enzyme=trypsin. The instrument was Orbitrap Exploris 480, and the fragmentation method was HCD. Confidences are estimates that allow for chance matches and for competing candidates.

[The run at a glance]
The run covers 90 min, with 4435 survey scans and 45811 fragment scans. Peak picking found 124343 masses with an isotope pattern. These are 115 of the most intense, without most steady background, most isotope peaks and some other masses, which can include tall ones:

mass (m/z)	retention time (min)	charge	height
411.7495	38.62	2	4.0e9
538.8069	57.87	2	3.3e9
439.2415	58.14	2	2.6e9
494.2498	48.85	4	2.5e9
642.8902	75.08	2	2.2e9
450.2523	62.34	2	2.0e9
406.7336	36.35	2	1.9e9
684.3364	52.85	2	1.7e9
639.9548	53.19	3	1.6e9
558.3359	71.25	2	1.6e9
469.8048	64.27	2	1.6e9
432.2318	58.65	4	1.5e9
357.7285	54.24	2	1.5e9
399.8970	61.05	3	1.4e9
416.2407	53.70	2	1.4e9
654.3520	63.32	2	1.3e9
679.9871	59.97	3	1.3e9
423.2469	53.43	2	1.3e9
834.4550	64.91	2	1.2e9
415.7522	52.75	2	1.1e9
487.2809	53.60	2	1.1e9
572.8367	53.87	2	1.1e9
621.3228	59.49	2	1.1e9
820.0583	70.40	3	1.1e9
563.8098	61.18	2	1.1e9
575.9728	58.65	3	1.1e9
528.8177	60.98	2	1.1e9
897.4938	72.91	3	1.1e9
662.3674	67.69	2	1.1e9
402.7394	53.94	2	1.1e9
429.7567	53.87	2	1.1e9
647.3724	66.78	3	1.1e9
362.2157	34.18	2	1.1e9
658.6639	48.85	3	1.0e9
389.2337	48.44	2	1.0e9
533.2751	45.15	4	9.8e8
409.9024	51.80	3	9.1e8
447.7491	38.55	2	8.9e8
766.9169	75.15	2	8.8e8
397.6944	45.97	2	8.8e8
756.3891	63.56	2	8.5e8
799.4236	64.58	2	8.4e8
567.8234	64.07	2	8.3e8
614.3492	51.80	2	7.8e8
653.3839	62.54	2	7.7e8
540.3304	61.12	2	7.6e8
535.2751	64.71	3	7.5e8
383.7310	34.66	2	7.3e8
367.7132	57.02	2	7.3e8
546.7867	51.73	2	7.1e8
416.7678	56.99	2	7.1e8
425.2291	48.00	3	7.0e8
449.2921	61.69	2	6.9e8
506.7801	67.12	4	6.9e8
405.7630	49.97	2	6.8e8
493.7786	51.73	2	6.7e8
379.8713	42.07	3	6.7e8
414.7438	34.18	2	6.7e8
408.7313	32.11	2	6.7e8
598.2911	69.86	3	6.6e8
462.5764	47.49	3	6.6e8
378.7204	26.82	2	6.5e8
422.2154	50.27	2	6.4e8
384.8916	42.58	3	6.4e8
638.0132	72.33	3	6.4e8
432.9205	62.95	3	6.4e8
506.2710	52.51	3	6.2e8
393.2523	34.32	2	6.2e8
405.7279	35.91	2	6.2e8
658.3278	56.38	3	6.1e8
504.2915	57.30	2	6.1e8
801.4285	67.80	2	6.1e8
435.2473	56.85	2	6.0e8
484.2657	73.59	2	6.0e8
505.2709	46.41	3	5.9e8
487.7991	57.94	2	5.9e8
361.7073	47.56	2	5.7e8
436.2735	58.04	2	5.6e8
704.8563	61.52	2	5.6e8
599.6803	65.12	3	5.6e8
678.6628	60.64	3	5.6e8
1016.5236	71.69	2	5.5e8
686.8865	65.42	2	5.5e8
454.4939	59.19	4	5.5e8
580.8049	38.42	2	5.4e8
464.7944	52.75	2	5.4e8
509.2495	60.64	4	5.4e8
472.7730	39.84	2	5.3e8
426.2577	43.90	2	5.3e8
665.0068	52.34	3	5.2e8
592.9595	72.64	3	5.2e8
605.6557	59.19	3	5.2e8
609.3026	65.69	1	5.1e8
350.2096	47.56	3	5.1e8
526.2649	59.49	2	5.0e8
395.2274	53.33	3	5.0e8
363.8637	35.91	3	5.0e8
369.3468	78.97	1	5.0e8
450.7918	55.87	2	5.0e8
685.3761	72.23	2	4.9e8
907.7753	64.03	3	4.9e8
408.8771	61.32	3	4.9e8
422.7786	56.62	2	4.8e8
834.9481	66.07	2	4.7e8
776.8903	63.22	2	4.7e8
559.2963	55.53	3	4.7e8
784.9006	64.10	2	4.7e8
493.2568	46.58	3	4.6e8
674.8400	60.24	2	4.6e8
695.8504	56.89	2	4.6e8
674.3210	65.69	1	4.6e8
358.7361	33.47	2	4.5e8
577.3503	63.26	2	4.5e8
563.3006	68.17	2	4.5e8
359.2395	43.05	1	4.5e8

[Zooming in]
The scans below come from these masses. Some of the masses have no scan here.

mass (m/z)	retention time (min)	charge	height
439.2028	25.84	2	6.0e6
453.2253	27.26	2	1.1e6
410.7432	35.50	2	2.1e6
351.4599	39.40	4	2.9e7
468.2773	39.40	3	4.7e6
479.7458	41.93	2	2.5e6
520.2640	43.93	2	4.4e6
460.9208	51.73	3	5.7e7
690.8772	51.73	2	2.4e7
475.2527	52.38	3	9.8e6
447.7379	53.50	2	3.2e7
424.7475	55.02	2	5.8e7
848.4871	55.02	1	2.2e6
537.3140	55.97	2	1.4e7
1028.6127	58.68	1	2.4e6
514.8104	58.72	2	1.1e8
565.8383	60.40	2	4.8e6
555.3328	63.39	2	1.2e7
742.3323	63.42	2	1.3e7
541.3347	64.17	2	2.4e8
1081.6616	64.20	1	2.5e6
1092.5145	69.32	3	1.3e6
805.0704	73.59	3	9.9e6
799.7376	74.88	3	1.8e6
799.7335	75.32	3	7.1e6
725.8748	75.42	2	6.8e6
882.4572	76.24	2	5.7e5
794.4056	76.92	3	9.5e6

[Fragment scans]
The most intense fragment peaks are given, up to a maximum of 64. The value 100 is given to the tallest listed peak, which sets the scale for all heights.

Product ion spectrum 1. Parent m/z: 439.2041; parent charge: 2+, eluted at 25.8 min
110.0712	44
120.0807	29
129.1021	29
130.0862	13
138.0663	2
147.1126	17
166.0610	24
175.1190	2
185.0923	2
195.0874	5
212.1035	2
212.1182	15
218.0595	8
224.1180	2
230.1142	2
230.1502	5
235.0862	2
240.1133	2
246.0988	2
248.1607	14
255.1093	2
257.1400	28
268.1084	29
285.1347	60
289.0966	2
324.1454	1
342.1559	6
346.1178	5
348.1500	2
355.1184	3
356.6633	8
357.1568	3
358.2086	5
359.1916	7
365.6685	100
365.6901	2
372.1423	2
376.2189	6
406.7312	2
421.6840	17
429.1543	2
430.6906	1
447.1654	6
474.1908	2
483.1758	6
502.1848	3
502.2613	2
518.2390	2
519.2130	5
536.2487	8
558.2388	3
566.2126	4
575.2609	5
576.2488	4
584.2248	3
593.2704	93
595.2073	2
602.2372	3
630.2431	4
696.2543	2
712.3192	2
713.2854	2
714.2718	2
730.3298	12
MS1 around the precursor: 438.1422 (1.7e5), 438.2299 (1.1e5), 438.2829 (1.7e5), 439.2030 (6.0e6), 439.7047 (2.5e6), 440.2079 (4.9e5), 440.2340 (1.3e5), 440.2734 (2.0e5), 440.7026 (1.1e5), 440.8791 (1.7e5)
Assigned peaks: 365.6685 y6++; 593.2704 y5; 285.1347 b2; 110.0712 imm. H; 120.0807 imm. F; 129.1021 y1-H2O; 257.1400 a2; 147.1126 y1; 248.1607 y2; 130.0862 y1-NH3; 730.3298 y6; 356.6633 y6-H2O++; 536.2487 y4; 218.0595 internal GC(cam); 359.1916 y3-NH3; 447.1654 internal GC(cam)QT; 376.2189 y3; 342.1559 b3; 483.1758 internal HGC(cam)Q; 575.2609 y5-H2O; 346.1178 internal GC(cam)Q; 358.2086 y3-H2O; 195.0874 internal HG; 230.1502 y2-H2O; 630.2431 b5; 576.2488 y5-NH3; 502.1848 b4; 355.1184 internal HGC(cam); 357.1568 y6-NH3++; 212.1035 internal QT-H2O; 230.1142 internal QT; 474.1908 a4; 712.3192 y6-H2O; 713.2854 b6-H2O; 289.0966 internal C(cam)Q; 518.2390 y4-H2O; 714.2718 b6-NH3; 430.6906 prec-NH3++; 324.1454 b3-H2O
Rank 1: FHGC(cam)QTK, probability 0.99

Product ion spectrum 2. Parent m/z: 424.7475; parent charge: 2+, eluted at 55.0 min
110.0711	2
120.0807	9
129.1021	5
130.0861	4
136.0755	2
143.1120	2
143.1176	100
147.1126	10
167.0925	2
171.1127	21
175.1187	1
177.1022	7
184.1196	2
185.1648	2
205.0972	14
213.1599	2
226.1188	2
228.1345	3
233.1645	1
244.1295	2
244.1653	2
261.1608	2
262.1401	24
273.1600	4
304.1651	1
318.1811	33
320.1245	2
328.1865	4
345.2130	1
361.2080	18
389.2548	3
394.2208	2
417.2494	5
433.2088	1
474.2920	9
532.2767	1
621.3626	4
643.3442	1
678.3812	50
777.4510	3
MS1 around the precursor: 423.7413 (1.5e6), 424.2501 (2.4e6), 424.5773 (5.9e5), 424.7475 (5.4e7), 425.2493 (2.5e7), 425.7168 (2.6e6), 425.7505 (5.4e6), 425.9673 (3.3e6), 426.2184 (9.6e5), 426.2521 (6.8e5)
Assigned peaks: 143.1176 a2; 678.3812 y6; 318.1811 internal GFL; 262.1401 y2; 171.1127 b2; 361.2080 y3; 205.0972 internal GF; 147.1126 y1; 474.2920 y4; 120.0807 imm. F; 177.1022 internal GF-CO; 129.1021 y1-H2O; 417.2494 internal VGFL; 621.3626 y5; 328.1865 internal LVD; 130.0861 y1-NH3; 777.4510 y7; 228.1345 b3; 185.1648 internal LV-CO; 244.1295 y2-H2O; 213.1599 internal LV; 261.1608 internal FL; 304.1651 internal VGF; 233.1645 internal FL-CO
Rank 1: AVGFLVDK, probability 0.99

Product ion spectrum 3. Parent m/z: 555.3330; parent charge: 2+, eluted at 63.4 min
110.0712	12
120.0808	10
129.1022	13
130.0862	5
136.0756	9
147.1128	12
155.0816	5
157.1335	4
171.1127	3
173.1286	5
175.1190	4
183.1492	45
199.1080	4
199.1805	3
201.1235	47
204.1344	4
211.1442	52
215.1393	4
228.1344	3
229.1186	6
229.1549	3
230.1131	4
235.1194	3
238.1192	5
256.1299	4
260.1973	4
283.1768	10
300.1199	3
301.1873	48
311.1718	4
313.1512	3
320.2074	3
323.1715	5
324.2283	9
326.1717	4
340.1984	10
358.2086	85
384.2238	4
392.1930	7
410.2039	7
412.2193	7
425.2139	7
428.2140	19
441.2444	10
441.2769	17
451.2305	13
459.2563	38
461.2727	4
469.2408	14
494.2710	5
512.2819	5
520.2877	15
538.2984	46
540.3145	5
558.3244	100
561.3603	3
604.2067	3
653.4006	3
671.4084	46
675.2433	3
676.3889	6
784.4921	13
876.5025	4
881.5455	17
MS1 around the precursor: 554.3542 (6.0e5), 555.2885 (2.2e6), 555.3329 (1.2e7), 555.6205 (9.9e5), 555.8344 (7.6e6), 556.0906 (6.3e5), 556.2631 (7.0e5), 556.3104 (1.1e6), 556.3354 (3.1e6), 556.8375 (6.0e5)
Assigned peaks: 558.3244 y6; 201.1235 a2; 671.4084 y7; 881.5455 y9; 441.2769 y9++; 129.1022 y1-H2O; 784.4921 y8; 147.1128 y1; 324.2283 internal IPI; 412.2193 internal PGSGL; 229.1186 b2; 130.0862 y1-NH3; 540.3145 y6-H2O; 260.1973 y2; 326.1717 b3; 461.2727 y5; 653.4006 y7-H2O
Rank 1: DIPIIPGSGLK, probability 0.99

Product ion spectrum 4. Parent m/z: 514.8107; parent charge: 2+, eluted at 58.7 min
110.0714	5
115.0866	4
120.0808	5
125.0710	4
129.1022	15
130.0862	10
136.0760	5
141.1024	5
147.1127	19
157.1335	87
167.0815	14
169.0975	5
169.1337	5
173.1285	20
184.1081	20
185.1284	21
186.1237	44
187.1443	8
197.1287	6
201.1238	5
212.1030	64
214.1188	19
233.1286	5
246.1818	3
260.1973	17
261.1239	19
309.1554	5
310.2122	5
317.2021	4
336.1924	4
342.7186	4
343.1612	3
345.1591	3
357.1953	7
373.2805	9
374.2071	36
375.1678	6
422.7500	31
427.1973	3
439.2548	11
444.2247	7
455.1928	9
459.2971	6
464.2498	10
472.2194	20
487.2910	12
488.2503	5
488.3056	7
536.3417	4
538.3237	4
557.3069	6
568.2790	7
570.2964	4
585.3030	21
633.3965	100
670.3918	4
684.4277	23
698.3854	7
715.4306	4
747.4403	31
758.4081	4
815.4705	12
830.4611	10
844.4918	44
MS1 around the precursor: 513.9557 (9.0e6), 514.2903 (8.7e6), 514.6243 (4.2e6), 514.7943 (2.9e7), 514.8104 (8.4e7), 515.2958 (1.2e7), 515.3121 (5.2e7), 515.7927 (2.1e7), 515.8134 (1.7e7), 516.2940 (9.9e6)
Assigned peaks: 633.3965 y5; 157.1335 a2; 212.1030 internal PN; 844.4918 y7; 374.2071 internal PYI; 422.7500 y7++; 747.4403 y6; 185.1284 b2; 585.3030 internal PNPYI; 472.2194 internal PNPY; 184.1081 internal PN-CO; 147.1127 y1; 261.1239 internal PY; 260.1973 y2; 129.1022 y1-H2O; 487.2910 internal PYIL; 130.0862 y1-NH3; 373.2805 y3; 698.3854 internal PNPYIL; 375.1678 internal NPY; 136.0760 imm. Y; 488.2503 internal NPYI; 309.1554 internal PNP; 233.1286 internal PY-CO; 536.3417 y4; 317.2021 y5++
Rank 1: ALPNPYILK, probability 0.99

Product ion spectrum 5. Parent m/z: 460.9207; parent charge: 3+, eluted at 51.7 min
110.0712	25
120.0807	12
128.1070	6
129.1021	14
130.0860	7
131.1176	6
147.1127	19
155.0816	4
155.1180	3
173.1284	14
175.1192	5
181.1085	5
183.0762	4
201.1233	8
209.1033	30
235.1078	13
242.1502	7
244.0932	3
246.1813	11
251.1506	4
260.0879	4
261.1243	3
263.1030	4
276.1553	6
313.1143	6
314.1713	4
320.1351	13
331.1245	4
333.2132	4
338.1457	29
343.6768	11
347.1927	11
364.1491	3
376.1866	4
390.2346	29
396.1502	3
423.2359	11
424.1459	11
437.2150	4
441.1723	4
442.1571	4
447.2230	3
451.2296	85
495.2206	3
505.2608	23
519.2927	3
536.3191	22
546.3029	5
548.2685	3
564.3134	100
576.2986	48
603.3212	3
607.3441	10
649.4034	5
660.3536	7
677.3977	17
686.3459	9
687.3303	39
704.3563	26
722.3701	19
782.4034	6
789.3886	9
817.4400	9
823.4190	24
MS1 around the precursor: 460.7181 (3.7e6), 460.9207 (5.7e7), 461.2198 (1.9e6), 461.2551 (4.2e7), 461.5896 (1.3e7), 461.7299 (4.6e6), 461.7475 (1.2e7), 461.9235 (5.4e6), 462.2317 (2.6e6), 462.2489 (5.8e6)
Assigned peaks: 564.3134 b5; 451.2296 b4; 576.2986 y6; 687.3303 y7-NH3; 209.1033 b2; 390.2346 y4; 338.1457 b3; 704.3563 y7; 110.0712 imm. H; 505.2608 y5; 536.3191 a5; 147.1127 y1; 677.3977 b6; 129.1021 y1-H2O; 320.1351 b3-H2O; 246.1813 y2; 423.2359 a4; 343.6768 y7-H2O++; 686.3459 y7-H2O; 817.4400 y8; 130.0860 y1-NH3; 242.1502 internal LQ; 181.1085 a2; 649.4034 a6; 546.3029 b5-H2O; 331.1245 internal ADGS; 333.2132 y3; 314.1713 internal AEL; 260.0879 internal DGS; 244.0932 internal ADG
Rank 1: HAELLLQADGSVK, probability 0.99

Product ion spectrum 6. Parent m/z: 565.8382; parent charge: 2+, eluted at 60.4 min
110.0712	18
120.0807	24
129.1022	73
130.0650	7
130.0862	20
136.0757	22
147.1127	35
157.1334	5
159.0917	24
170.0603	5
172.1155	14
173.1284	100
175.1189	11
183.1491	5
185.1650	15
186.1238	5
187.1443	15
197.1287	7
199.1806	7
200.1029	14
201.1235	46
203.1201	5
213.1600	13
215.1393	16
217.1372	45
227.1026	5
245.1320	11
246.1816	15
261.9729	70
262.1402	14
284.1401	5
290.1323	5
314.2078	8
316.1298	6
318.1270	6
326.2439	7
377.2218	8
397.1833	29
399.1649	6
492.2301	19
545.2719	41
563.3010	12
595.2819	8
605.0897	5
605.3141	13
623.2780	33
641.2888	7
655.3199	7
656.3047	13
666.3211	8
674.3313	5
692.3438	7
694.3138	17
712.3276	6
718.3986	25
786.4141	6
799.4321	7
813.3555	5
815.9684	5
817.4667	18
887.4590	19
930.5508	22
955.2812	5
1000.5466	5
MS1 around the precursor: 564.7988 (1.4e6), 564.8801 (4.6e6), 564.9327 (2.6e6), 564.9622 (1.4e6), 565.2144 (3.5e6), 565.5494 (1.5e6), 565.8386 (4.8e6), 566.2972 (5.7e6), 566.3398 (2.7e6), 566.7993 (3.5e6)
Assigned peaks: 173.1284 a2; 129.1022 y1-H2O; 201.1235 b2; 147.1127 y1; 718.3986 y6; 930.5508 y8; 130.0862 y1-NH3; 492.2301 y4; 817.4667 y7; 262.1402 y2; 605.3141 y5; 314.2078 b3; 326.2439 internal IVL
Rank 1: TVIVLITEDK, probability 0.99
Probably co-isolated: MITIQPWDK, charge 2, m/z 566.30; its peaks: 245.1320 b2; 545.2719 y4; 786.4141 y6; 887.4590 y7; 1000.5466 y8

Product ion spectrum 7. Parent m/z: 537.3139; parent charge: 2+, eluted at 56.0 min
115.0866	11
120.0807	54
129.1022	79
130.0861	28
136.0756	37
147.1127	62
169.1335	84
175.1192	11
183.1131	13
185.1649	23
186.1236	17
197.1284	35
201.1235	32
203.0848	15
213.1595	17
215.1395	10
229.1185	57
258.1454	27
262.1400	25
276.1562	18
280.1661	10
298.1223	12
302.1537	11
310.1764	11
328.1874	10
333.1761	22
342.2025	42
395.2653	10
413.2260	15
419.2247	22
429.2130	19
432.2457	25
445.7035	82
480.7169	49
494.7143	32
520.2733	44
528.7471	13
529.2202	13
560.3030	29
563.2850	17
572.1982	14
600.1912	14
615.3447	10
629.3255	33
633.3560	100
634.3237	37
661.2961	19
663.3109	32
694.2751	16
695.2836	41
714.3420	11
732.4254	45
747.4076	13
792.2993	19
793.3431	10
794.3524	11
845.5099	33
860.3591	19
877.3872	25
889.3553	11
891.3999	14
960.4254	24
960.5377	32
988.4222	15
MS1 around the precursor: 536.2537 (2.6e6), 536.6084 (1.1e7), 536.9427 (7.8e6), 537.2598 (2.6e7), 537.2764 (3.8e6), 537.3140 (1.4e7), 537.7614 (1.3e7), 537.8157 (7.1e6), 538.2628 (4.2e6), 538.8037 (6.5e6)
Assigned peaks: 633.3560 y6; 129.1022 y1-H2O; 147.1127 y1; 229.1185 b2; 732.4254 y7; 520.2733 y5; 342.2025 b3; 845.5099 y8; 960.5377 y9; 201.1235 a2; 130.0861 y1-NH3; 258.1454 y2-NH3; 419.2247 y4; 615.3447 y6-H2O; 328.1874 internal DLV
Rank 1: IDLVLTGSQK, probability 0.99

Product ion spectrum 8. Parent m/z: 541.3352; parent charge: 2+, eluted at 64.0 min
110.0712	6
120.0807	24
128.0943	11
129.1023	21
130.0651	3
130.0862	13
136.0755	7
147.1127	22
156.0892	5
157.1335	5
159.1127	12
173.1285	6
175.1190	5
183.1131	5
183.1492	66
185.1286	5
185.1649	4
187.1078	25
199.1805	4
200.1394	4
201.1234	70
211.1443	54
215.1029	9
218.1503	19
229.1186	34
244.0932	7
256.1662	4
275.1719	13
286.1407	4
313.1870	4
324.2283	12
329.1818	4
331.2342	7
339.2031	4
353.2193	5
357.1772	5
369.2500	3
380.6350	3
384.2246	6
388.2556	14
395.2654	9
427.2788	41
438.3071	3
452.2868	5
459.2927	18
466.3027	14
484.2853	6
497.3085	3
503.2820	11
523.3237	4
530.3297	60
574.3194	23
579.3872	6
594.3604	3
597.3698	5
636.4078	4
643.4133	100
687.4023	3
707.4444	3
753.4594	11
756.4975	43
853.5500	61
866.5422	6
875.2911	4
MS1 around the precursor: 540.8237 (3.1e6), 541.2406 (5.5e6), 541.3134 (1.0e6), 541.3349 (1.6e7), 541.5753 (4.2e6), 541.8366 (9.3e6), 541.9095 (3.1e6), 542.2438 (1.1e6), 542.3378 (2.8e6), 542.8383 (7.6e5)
Assigned peaks: 643.4133 y7; 201.1234 a2; 183.1492 internal PL-CO; 853.5500 y9; 530.3297 y6; 211.1443 internal PL; 756.4975 y8; 427.2788 y9++; 229.1186 b2; 147.1127 y1; 129.1023 y1-H2O; 218.1503 y2; 459.2927 y5; 388.2556 y4; 466.3027 internal PLIAA; 275.1719 y3; 130.0862 y1-NH3; 324.2283 internal PLI; 395.2654 internal PLIA; 579.3872 internal PLIAAL; 185.1286 internal IA; 157.1335 internal IA-CO; 256.1662 internal IAA; 200.1394 y2-H2O; 313.1870 internal AALG; 369.2500 internal LIAA
Rank 1: VEPLIAALGAK, probability 0.99

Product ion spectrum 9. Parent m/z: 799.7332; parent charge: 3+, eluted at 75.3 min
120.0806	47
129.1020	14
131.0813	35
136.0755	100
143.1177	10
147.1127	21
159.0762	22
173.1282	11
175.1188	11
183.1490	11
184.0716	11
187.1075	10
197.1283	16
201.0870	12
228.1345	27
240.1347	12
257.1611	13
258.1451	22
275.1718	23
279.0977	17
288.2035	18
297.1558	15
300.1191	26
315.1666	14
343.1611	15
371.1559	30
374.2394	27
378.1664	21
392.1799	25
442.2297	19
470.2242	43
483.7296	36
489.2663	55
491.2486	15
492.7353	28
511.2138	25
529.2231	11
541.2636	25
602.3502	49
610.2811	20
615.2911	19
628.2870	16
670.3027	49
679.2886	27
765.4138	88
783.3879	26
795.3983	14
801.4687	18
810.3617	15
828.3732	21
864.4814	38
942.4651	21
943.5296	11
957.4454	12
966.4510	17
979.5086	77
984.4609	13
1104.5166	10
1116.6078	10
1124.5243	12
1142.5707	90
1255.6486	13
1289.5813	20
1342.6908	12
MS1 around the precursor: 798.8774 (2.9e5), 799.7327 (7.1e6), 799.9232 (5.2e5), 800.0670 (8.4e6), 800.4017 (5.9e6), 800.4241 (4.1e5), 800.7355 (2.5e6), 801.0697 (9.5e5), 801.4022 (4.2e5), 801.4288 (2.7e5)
Assigned peaks: 120.0806 imm. F; 864.4814 b8-H2O; 679.2886 y5; 615.2911 y5-CH4SO; 957.4454 y8-CH4SO; 175.1188 y1; 1104.5166 y9-CH4SO; 1116.6078 b10
Rank 1: KDQLVANLSFLFNDLPMM(ox)ER, probability 0.30 or KDQLVANLSFLFNDLPM(ox)MER, probability 0.30
The doubt is over which residue is modified.

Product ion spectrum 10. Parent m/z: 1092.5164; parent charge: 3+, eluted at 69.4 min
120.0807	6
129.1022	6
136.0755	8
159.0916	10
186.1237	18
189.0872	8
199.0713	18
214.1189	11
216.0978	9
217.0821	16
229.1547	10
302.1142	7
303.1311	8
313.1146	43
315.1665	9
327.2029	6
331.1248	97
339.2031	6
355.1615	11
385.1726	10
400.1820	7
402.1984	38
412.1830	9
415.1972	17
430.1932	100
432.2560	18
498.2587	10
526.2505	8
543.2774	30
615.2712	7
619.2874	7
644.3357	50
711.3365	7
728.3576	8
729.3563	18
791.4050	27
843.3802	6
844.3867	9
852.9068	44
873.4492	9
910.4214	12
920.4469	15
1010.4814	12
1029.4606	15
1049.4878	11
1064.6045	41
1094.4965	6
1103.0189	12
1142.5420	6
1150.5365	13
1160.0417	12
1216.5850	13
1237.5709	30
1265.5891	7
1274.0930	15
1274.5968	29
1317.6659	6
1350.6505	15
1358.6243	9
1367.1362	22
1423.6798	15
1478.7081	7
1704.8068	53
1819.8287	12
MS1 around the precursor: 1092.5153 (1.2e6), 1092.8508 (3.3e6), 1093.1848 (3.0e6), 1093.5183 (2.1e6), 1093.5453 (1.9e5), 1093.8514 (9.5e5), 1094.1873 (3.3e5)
Assigned peaks: 430.1932 b4; 331.1248 b3; 1704.8068 y14; 644.3357 y5; 852.9068 y14++; 313.1146 b3-H2O; 402.1984 a4; 543.2774 b5; 1237.5709 y10; 1274.5968 y22++ iso1; 791.4050 y6; 1367.1362 y23++; 199.0713 b2-H2O; 186.1237 internal NV-CO; 729.3563 b6; 432.2560 y3; 415.1972 internal LWD; 217.0821 b2; 1274.0930 y22++; 1350.6505 y11; 920.4469 y7; 1423.6798 y24++; 1216.5850 y21++; 1150.5365 y9; 910.4214 y15++; 1819.8287 y15; 1010.4814 y17++; 1103.0189 y19++; 1160.0417 y20++; 355.1615 internal PEQ; 214.1189 internal NV; 1049.4878 y8; 159.0916 imm. W; 216.0978 internal TN; 844.3867 b7; 1358.6243 y23-NH3++; 315.1665 internal TNV; 412.1830 b4-H2O; 303.1311 a3; 526.2505 b5-NH3; 189.0872 a2; 1265.5891 y22-NH3++; 1478.7081 y12; 302.1142 internal WD; 400.1820 internal DLNG; 619.2874 y10++; 327.2029 internal NVL; 129.1022 y1-H2O; 1094.4965 y19-NH3++; 120.0807 imm. F
Rank 1: DTNVLWDLNGQTVDPEQLSTEEFPDREK, probability 0.99

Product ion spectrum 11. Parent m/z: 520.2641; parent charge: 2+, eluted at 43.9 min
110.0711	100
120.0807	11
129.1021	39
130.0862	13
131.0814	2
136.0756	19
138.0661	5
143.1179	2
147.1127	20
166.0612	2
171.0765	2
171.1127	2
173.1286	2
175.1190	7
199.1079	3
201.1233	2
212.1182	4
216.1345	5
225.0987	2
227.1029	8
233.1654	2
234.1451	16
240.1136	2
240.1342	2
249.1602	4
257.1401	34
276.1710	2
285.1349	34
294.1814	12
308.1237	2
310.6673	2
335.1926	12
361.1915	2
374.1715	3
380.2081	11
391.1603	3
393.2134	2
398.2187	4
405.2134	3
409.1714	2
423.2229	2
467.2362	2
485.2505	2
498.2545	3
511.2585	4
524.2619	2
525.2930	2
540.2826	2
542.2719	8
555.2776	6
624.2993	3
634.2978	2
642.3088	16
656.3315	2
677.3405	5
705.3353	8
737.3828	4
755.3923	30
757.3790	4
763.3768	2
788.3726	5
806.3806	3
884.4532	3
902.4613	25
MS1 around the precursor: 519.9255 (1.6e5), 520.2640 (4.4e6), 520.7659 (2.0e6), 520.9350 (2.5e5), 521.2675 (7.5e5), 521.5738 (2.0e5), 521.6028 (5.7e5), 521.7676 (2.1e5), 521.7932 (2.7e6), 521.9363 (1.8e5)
Assigned peaks: 110.0711 imm. H; 129.1021 y1-H2O; 257.1401 a2; 285.1349 b2; 755.3923 y7; 902.4613 y8; 147.1127 y1; 136.0756 imm. Y; 234.1451 y2; 642.3088 y6; 130.0862 y1-NH3; 335.1926 y3; 120.0807 imm. F; 380.2081 b3-H2O; 705.3353 b6; 542.2719 b5; 555.2776 y5; 788.3726 b7-H2O; 216.1345 y2-H2O; 677.3405 a6; 398.2187 b3; 511.2585 prec-H2O++; 737.3828 y7-H2O; 884.4532 y8-H2O; 806.3806 b7; 498.2545 y4; 624.2993 y6-H2O; 405.2134 internal FLSG; 173.1286 internal LS-CO; 467.2362 b4-H2O; 409.1714 internal SGYT; 201.1233 internal LS; 524.2619 b5-H2O; 485.2505 b4; 308.1237 internal SGY
Rank 1: HFLSGYTSK, probability 0.99

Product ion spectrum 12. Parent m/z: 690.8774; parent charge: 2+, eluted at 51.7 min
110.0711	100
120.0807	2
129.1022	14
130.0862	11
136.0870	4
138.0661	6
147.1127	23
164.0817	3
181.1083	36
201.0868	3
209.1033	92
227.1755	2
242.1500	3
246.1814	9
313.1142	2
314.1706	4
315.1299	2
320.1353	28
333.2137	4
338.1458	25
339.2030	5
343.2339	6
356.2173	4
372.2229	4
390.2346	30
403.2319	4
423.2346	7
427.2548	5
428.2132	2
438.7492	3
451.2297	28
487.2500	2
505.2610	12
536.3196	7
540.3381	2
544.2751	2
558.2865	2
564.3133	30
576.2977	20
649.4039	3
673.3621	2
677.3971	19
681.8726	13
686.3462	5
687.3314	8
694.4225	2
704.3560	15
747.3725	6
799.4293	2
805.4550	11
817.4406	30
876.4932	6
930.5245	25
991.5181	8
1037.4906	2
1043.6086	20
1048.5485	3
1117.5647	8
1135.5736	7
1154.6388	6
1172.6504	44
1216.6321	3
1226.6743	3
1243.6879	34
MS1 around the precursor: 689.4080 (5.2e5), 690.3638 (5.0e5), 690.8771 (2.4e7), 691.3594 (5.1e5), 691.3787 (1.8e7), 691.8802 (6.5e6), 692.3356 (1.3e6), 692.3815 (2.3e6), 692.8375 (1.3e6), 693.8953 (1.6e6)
The same neutral mass as scan 5, at another charge and at about the same time. Recurring here: scan 5's y1, y2, y3, y4, y5, y6, y7 and y8.
Assigned peaks: 110.0711 imm. H; 209.1033 b2; 1172.6504 y11; 181.1083 a2; 1243.6879 y12; 564.3133 b5; 817.4406 y8; 390.2346 y4; 320.1353 b3-H2O; 451.2297 b4; 338.1458 b3; 930.5245 y9; 147.1127 y1; 1043.6086 y10; 576.2977 y6; 677.3971 b6; 704.3560 y7; 129.1022 y1-H2O; 681.8726 prec-H2O++; 505.2610 y5; 805.4550 b7; 130.0862 y1-NH3; 246.1814 y2; 1117.5647 b11-H2O; 687.3314 y7-NH3; 991.5181 b9; 1135.5736 b11; 423.2346 a4; 536.3196 a5; 1154.6388 y11-H2O; 876.4932 b8; 686.3462 y7-H2O; 339.2030 b6++; 427.2548 internal AELL; 333.2137 y3; 403.2319 b7++; 314.1706 internal AEL; 372.2229 y4-H2O; 356.2173 internal ELL; 649.4039 a6; 1048.5485 b10; 242.1500 internal LQ; 1216.6321 b12-H2O; 438.7492 b8++; 201.0868 internal AE; 428.2132 internal LQAD; 799.4293 y8-H2O; 315.1299 internal QAD; 227.1755 internal LL; 558.2865 y6-H2O; 487.2500 y5-H2O
Rank 1: HAELLLQADGSVK, probability 0.99

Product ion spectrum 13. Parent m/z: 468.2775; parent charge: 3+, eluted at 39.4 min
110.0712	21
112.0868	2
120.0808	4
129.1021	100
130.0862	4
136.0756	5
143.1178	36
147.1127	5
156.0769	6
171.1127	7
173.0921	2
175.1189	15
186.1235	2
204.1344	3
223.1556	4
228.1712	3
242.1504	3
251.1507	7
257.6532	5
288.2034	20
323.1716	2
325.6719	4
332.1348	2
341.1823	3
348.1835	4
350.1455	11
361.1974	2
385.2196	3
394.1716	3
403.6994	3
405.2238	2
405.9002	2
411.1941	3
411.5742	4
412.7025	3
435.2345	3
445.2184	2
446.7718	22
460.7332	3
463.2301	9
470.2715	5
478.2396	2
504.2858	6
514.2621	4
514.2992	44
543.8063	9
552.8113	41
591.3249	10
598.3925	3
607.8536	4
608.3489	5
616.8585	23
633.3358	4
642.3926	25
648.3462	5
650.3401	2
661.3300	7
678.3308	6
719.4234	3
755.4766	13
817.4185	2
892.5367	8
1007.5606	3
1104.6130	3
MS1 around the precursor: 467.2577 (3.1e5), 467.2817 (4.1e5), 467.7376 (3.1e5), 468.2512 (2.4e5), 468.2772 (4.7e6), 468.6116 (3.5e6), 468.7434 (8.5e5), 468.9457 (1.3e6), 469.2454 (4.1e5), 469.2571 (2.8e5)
Assigned peaks: 514.2992 y4; 552.8113 y9++; 143.1178 a2; 642.3926 y5; 616.8585 y10++; 446.7718 y7++; 110.0712 imm. H; 288.2034 y2; 175.1189 y1; 755.4766 y6; 350.1455 internal PDH; 591.3249 internal PDHLK; 543.8063 y9-H2O++; 463.2301 internal PDHL; 892.5367 y7; 251.1507 internal HL; 171.1127 b2; 504.2858 y8++; 648.3462 b6; 257.6532 y4++; 608.3489 y10-NH3++; 607.8536 y10-H2O++; 411.5742 y10+++; 223.1556 internal HL-CO; 1104.6130 y9; 228.1712 internal VK; 1007.5606 y8; 341.1823 internal KPD; 112.0868 imm. R-NH3; 478.2396 internal KPDH
Rank 1: AVKPDHLKPELR, probability 0.99

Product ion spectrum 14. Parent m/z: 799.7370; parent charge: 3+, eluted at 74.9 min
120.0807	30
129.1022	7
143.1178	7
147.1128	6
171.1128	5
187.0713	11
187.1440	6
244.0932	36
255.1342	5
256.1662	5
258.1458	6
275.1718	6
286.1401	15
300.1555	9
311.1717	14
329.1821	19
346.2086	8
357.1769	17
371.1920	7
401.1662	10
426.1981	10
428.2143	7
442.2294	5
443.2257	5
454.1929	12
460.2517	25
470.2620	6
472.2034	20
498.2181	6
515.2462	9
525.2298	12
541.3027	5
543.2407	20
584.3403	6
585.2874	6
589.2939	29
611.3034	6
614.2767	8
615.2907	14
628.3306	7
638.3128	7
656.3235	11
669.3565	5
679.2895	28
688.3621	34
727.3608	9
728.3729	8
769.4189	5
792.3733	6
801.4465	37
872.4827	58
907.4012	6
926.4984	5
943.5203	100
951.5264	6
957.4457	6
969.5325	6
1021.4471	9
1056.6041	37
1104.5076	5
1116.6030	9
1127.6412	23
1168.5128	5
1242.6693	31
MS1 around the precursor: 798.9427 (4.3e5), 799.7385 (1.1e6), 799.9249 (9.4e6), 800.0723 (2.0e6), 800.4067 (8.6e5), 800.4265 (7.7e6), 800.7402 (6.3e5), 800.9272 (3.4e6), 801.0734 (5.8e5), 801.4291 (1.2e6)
Assigned peaks: 120.0807 imm. F; 679.2895 y5; 615.2907 y5-CH4SO; 1021.4471 y8; 1116.6030 b10; 728.3729 y6-CH4SO; 957.4457 y8-CH4SO; 792.3733 y6; 951.5264 b9-H2O; 907.4012 y7; 584.3403 b5; 969.5325 b9; 769.4189 b7; 1168.5128 y9; 1104.5076 y9-CH4SO
Rank 1: KDQLVANLSFLFNDLPMM(ox)ER, probability 0.50 or KDQLVANLSFLFNDLPM(ox)MER, probability 0.40
The doubt is over which residue is modified.
Probably co-isolated: ADGLDALAALVENAQK, charge 2, m/z 799.92; its peaks: 147.1128 y1; 187.0713 b2; 244.0932 b3; 275.1718 y2; 346.2086 y3; 357.1769 b4; 460.2517 y4; 472.2034 b5; 543.2407 b6; 589.2939 y5; 656.3235 b7; 688.3621 y6; 727.3608 b8; 801.4465 y7; 872.4827 y8; 943.5203 y9; 1056.6041 y10; 1127.6412 y11; 1242.6693 y12

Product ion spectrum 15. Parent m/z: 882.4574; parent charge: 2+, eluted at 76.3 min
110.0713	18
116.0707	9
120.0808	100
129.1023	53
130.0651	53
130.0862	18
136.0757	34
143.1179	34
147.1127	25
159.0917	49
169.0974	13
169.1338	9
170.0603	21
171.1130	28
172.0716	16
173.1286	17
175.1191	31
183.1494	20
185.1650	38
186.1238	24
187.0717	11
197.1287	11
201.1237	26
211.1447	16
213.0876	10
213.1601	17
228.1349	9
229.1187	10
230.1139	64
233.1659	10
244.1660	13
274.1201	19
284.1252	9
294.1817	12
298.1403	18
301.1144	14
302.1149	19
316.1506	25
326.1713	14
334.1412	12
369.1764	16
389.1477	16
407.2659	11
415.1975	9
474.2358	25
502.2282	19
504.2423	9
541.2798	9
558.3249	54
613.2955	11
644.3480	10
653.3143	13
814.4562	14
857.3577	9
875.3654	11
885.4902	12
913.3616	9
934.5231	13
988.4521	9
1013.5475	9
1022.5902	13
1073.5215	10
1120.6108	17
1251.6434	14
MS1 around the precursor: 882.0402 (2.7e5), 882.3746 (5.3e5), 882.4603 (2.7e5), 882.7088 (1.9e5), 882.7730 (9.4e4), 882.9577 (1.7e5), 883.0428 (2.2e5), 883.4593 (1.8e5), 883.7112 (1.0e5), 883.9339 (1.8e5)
Assigned peaks: 120.0808 imm. F; 129.1023 y1-H2O; 159.0917 imm. W; 185.1650 a2; 147.1127 y1; 130.0862 y1-NH3; 1120.6108 y9; 213.1601 b2; 301.1144 internal NGE; 1251.6434 y10; 934.5231 y8; 294.1817 y2; 407.2659 y3
Rank 1: LVNGEMWDDVVVLFK, probability 0.99

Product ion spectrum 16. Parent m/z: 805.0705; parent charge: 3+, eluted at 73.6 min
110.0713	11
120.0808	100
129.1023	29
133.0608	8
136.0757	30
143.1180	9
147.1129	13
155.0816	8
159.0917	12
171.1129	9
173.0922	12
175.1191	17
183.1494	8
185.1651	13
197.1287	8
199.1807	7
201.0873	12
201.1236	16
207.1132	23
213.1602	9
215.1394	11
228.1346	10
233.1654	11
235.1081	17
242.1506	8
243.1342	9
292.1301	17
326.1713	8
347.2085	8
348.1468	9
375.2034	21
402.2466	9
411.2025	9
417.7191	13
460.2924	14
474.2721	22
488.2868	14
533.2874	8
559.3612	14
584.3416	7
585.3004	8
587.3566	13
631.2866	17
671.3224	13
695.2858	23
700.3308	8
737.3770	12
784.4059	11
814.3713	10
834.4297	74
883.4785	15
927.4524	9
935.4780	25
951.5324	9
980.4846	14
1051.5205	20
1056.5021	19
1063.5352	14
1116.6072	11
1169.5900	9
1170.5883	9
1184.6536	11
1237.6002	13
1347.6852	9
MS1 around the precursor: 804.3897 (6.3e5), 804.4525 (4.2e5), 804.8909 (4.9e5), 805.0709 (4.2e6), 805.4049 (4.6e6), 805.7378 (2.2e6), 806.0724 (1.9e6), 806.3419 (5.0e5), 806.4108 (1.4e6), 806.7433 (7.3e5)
Assigned peaks: 120.0808 imm. F; 695.2858 y5; 375.2034 internal LFN; 175.1191 y1; 631.2866 y5-CH4SO; 1116.6072 b10; 951.5324 b9-H2O; 348.1468 y5++; 326.1713 internal DLP; 584.3416 b5
Rank 1: KDQLVANLSFLFNDLPM(ox)M(ox)ER, probability 0.60
Probably co-isolated: SFGFIEINDGSFFK, charge 2, m/z 804.39; its peaks: 147.1129 y1; 235.1081 b2; 292.1301 b3; 585.3004 y5; 700.3308 y6; 814.3713 y7; 927.4524 y8; 1056.5021 y9; 1169.5900 y10

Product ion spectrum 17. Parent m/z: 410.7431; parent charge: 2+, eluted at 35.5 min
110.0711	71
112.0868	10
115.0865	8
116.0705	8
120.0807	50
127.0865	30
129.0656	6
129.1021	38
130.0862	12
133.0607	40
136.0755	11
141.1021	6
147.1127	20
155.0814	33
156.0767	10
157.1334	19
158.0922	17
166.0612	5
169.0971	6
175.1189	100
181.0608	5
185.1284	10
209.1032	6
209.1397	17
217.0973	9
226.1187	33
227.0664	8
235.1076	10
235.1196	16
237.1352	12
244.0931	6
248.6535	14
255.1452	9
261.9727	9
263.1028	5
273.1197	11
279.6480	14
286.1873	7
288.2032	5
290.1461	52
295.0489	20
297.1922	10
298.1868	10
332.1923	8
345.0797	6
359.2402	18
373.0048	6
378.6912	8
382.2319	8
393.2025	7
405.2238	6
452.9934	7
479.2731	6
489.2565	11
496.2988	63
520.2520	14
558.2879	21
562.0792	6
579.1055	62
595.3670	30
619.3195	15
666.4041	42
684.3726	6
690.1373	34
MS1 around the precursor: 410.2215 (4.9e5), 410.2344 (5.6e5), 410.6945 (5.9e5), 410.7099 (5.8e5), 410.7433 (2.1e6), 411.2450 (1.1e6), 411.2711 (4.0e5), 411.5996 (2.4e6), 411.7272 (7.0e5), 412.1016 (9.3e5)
Assigned peaks: 175.1189 y1; 110.0711 imm. H; 496.2988 y4; 666.4041 y6; 155.0814 b2; 226.1187 b3; 127.0865 a2; 595.3670 y5; 157.1334 internal AL-CO; 359.2402 y3; 209.1397 internal VH-CO; 158.0922 y1-NH3; 248.6535 y4++; 237.1352 internal VH; 185.1284 internal AL; 298.1868 y5++; 112.0868 imm. R-NH3; 382.2319 y7++; 209.1032 internal HA; 141.1021 internal PA-CO; 405.2238 internal PAVH; 169.0971 internal PA; 479.2731 y4-NH3; 288.2032 y2
Rank 1: GPAVHALR, probability 0.99

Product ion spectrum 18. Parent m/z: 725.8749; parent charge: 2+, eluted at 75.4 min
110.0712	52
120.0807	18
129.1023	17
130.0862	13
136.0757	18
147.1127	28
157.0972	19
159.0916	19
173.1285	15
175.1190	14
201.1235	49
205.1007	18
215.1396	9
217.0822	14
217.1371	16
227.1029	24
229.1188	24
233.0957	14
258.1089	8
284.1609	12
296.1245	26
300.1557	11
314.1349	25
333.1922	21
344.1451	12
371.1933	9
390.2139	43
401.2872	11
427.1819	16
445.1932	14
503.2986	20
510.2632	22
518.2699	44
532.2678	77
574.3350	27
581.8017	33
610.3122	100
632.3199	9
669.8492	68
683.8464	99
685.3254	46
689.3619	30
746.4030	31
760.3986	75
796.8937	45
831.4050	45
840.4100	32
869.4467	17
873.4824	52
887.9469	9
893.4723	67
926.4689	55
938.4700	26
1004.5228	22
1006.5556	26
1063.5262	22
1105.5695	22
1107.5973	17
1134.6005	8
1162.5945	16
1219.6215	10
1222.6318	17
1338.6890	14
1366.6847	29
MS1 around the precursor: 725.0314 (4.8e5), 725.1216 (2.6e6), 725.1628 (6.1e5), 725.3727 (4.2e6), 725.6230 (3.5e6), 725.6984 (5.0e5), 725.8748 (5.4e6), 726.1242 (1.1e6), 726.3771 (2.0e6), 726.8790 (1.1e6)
Assigned peaks: 893.4723 y7; 201.1235 a2; 746.4030 y6; 1006.5556 y8; 229.1188 b2; 120.0807 imm. F; 1107.5973 y9; 1222.6318 y10; 427.1819 b4-H2O; 175.1190 y1; 445.1932 b4; 344.1451 b3; 401.2872 y3
Rank 1: DLDTLFTEDLLR, probability 0.99

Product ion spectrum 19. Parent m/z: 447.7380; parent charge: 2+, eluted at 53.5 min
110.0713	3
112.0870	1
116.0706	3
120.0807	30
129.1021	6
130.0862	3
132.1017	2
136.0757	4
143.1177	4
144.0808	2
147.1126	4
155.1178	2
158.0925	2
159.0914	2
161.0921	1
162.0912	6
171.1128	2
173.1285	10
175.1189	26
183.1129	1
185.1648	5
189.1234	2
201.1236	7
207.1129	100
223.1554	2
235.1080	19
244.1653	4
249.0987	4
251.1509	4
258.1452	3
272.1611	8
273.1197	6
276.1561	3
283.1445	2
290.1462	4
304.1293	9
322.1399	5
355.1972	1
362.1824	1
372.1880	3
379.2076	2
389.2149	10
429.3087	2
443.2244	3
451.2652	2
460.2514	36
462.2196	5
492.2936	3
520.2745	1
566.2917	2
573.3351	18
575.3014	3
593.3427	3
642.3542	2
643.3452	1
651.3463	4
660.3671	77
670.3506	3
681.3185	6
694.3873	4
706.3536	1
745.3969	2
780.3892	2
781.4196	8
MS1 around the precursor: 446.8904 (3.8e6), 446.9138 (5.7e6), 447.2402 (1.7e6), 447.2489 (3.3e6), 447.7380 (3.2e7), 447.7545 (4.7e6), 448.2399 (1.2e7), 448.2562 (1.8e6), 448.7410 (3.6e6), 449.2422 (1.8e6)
Assigned peaks: 207.1129 a2; 660.3671 y6; 460.2514 y4; 120.0807 imm. F; 175.1189 y1; 235.1080 b2; 573.3351 y5; 389.2149 y3; 173.1285 internal SL-CO; 304.1293 b3-H2O; 272.1611 internal SLA; 201.1236 internal SL; 273.1197 y2-NH3; 322.1399 b3; 143.1177 internal AV-CO; 290.1462 y2; 372.1880 y3-NH3; 443.2244 y4-NH3; 642.3542 y6-H2O; 158.0925 y1-NH3; 171.1128 internal AV; 112.0870 imm. R-NH3; 183.1129 internal SL-H2O; 643.3452 y6-NH3
Rank 1: SFSLAVDR, probability 0.99

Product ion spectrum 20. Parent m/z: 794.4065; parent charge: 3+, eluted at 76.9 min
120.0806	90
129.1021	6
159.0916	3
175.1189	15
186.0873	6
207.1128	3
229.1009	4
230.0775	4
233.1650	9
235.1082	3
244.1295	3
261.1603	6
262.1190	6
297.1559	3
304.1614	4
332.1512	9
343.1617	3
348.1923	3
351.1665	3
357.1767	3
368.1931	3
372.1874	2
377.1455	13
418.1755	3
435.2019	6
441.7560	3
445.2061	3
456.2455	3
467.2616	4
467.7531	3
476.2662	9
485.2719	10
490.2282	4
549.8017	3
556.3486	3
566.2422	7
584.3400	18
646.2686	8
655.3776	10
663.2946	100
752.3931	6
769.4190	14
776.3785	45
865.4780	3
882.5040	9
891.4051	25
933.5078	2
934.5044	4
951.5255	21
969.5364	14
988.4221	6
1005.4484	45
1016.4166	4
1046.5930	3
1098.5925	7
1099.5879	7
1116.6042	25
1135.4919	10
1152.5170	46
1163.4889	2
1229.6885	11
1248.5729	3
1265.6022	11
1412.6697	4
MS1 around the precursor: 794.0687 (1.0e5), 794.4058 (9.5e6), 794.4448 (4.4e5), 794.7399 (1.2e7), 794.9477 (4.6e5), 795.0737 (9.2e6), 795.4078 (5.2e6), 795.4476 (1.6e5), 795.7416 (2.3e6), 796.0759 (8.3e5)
Assigned peaks: 663.2946 y5; 120.0806 imm. F; 1152.5170 y9; 776.3785 y6; 1005.4484 y8; 1116.6042 b10; 891.4051 y7; 951.5255 b9-H2O; 584.3400 b5; 175.1189 y1; 769.4190 b7; 969.5364 b9; 377.1455 internal FND; 1265.6022 y10; 1229.6885 b11; 655.3776 b6; 1135.4919 y9-NH3; 485.2719 b4; 476.2662 b9-H2O++; 233.1650 internal FL-CO; 882.5040 b8; 332.1512 y5++; 646.2686 y5-NH3; 1099.5879 b10-NH3; 566.2422 y4; 1098.5925 b10-H2O; 435.2019 y3; 988.4221 y8-NH3; 262.1190 internal FN; 186.0873 internal AN; 261.1603 internal FL; 752.3931 b7-NH3; 490.2282 internal LFND; 304.1614 y2; 230.0775 internal ND; 1412.6697 y11; 467.2616 b4-H2O; 229.1009 internal PM; 556.3486 a5; 357.1767 internal DQL; 235.1082 internal SF; 441.7560 b8++; 343.1617 internal NDL; 1248.5729 y10-NH3; 456.2455 internal DQLV; 549.8017 b10-H2O++; 244.1295 b2; 418.1755 y3-NH3; 865.4780 b8-NH3; 207.1128 internal SF-CO; 348.1923 internal LSF; 372.1874 b3
Rank 1: KDQLVANLSFLFNDLPMMER, probability 0.99

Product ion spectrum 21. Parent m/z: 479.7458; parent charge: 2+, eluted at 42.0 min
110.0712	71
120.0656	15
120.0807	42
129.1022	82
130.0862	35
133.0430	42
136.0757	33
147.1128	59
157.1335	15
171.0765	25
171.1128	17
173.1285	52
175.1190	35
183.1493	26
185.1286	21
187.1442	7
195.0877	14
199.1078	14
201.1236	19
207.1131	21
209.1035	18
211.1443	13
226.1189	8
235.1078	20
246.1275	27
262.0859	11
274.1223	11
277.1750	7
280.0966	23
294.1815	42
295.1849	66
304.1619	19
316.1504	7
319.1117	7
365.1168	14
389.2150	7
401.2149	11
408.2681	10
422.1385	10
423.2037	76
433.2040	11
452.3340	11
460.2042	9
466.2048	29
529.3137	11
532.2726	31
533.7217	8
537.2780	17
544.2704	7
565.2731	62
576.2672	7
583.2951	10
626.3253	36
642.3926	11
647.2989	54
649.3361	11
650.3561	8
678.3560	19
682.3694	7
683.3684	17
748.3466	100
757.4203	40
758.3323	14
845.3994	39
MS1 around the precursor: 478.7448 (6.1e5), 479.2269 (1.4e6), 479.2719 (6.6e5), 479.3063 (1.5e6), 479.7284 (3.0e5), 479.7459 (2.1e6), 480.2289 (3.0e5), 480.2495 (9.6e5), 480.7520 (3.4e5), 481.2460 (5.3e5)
Assigned peaks: 748.3466 y6; 423.2037 y7++; 647.2989 y5; 294.1815 b3-H2O; 845.3994 y7; 175.1190 y1; 532.2726 y4; 183.1493 a2; 304.1619 y2; 211.1443 b2; 433.2040 y3; 316.1504 internal TDV
Rank 1: LPTDVEER, probability 0.99

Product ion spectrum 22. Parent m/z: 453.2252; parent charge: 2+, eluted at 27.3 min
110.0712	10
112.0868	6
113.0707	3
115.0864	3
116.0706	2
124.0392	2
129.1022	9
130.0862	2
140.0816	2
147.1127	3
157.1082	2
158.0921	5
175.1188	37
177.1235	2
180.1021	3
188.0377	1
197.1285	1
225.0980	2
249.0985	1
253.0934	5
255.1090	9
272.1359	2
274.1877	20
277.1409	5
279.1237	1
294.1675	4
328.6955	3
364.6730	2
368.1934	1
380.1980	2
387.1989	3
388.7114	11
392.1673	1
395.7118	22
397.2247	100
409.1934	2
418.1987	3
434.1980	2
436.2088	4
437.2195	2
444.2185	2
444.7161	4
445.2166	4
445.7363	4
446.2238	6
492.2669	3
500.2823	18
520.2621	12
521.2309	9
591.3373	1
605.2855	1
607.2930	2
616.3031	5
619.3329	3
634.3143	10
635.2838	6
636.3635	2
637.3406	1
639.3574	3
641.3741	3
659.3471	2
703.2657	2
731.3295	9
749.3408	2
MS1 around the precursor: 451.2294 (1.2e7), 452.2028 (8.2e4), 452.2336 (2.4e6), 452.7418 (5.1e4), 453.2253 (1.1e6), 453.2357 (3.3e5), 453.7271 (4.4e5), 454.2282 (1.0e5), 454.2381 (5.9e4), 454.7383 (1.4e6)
Assigned peaks: 175.1188 y1; 395.7118 y7++; 634.3143 y6; 731.3295 b7; 255.1090 b2-NH3; 521.2309 y5; 112.0868 imm. R-NH3; 158.0921 y1-NH3; 616.3031 b6; 445.2166 prec-NH3++ iso1; 444.7161 prec-NH3++; 387.1989 y7-NH3++; 272.1359 b2; 444.2185 prec-H2O++; 434.1980 y4; 157.1082 y1-H2O; 368.1934 b3-NH3
Rank 1: DRLSGSDR, probability 0.99

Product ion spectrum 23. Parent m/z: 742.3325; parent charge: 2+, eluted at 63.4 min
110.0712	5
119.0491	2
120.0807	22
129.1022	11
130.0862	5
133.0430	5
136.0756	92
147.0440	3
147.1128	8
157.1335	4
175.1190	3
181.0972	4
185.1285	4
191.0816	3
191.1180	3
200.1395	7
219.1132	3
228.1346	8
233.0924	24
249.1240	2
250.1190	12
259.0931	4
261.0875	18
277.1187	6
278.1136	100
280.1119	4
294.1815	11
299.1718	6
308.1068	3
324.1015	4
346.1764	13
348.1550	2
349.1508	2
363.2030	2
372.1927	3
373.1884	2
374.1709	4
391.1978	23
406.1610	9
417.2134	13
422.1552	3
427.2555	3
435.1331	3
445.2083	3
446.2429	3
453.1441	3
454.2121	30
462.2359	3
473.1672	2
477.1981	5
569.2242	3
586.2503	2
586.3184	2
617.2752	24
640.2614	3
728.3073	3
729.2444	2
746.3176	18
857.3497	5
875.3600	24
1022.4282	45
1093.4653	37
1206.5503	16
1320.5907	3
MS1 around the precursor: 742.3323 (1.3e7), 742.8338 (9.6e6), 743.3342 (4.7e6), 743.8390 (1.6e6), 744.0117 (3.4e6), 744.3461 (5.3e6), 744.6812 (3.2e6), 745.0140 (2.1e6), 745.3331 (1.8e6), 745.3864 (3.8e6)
Assigned peaks: 278.1136 b2; 136.0756 imm. Y; 1022.4282 y7; 1093.4653 y8; 454.2121 y3; 617.2752 y4; 875.3600 y6; 391.1978 b3; 120.0807 imm. F; 746.3176 y5; 261.0875 b2-NH3; 1206.5503 y9; 250.1190 a2; 129.1022 y1-H2O; 294.1815 y2; 406.1610 internal FEE; 147.1128 y1; 228.1346 internal NL; 200.1395 internal NL-CO; 299.1718 internal NLA; 277.1187 internal FE; 857.3497 y6-H2O; 477.1981 internal AFEE; 130.0862 y1-NH3; 133.0430 imm. C(cam); 157.1335 internal LA-CO; 185.1285 internal LA; 259.0931 internal EE; 374.1709 b3-NH3; 324.1015 internal YC(cam); 280.1119 internal C(cam)F-CO; 219.1132 internal AF; 728.3073 y5-H2O; 569.2242 internal FEEY; 422.1552 internal EEY; 453.1441 internal EYC(cam); 1320.5907 y10; 445.2083 b4-NH3; 435.1331 internal EYC(cam)-H2O; 191.1180 internal AF-CO; 308.1068 internal C(cam)F; 462.2359 b4; 446.2429 internal NLAF; 249.1240 internal FE-CO; 363.2030 a3; 348.1550 internal AFE; 373.1884 b3-H2O
Rank 1: YNLAFEEYC(cam)FK, probability 0.99

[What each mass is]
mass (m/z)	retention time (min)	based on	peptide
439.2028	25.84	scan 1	FHGC(cam)QTK
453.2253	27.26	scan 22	DRLSGSDR
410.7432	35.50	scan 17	GPAVHALR
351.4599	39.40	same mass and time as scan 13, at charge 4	AVKPDHLKPELR
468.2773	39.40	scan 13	AVKPDHLKPELR
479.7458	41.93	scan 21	LPTDVEER
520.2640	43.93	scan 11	HFLSGYTSK
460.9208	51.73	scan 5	HAELLLQADGSVK
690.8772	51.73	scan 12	HAELLLQADGSVK
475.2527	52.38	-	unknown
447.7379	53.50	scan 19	SFSLAVDR
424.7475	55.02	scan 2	AVGFLVDK
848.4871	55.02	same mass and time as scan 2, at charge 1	AVGFLVDK
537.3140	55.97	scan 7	IDLVLTGSQK
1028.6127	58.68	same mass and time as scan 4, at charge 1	ALPNPYILK
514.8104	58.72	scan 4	ALPNPYILK
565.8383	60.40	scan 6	TVIVLITEDK
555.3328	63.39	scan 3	DIPIIPGSGLK
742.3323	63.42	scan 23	YNLAFEEYC(cam)FK
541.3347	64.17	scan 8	VEPLIAALGAK
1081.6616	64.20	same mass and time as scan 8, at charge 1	VEPLIAALGAK
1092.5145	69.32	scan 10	DTNVLWDLNGQTVDPEQLSTEEFPDREK
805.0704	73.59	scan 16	KDQLVANLSFLFNDLPM(ox)M(ox)ER (uncertain)
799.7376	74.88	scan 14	KDQLVANLSFLFNDLPMM(ox)ER (site uncertain)
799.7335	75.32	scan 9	KDQLVANLSFLFNDLPMM(ox)ER (only a guess)
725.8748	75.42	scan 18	DLDTLFTEDLLR
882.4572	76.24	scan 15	LVNGEMWDDVVVLFK
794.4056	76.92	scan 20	KDQLVANLSFLFNDLPMMER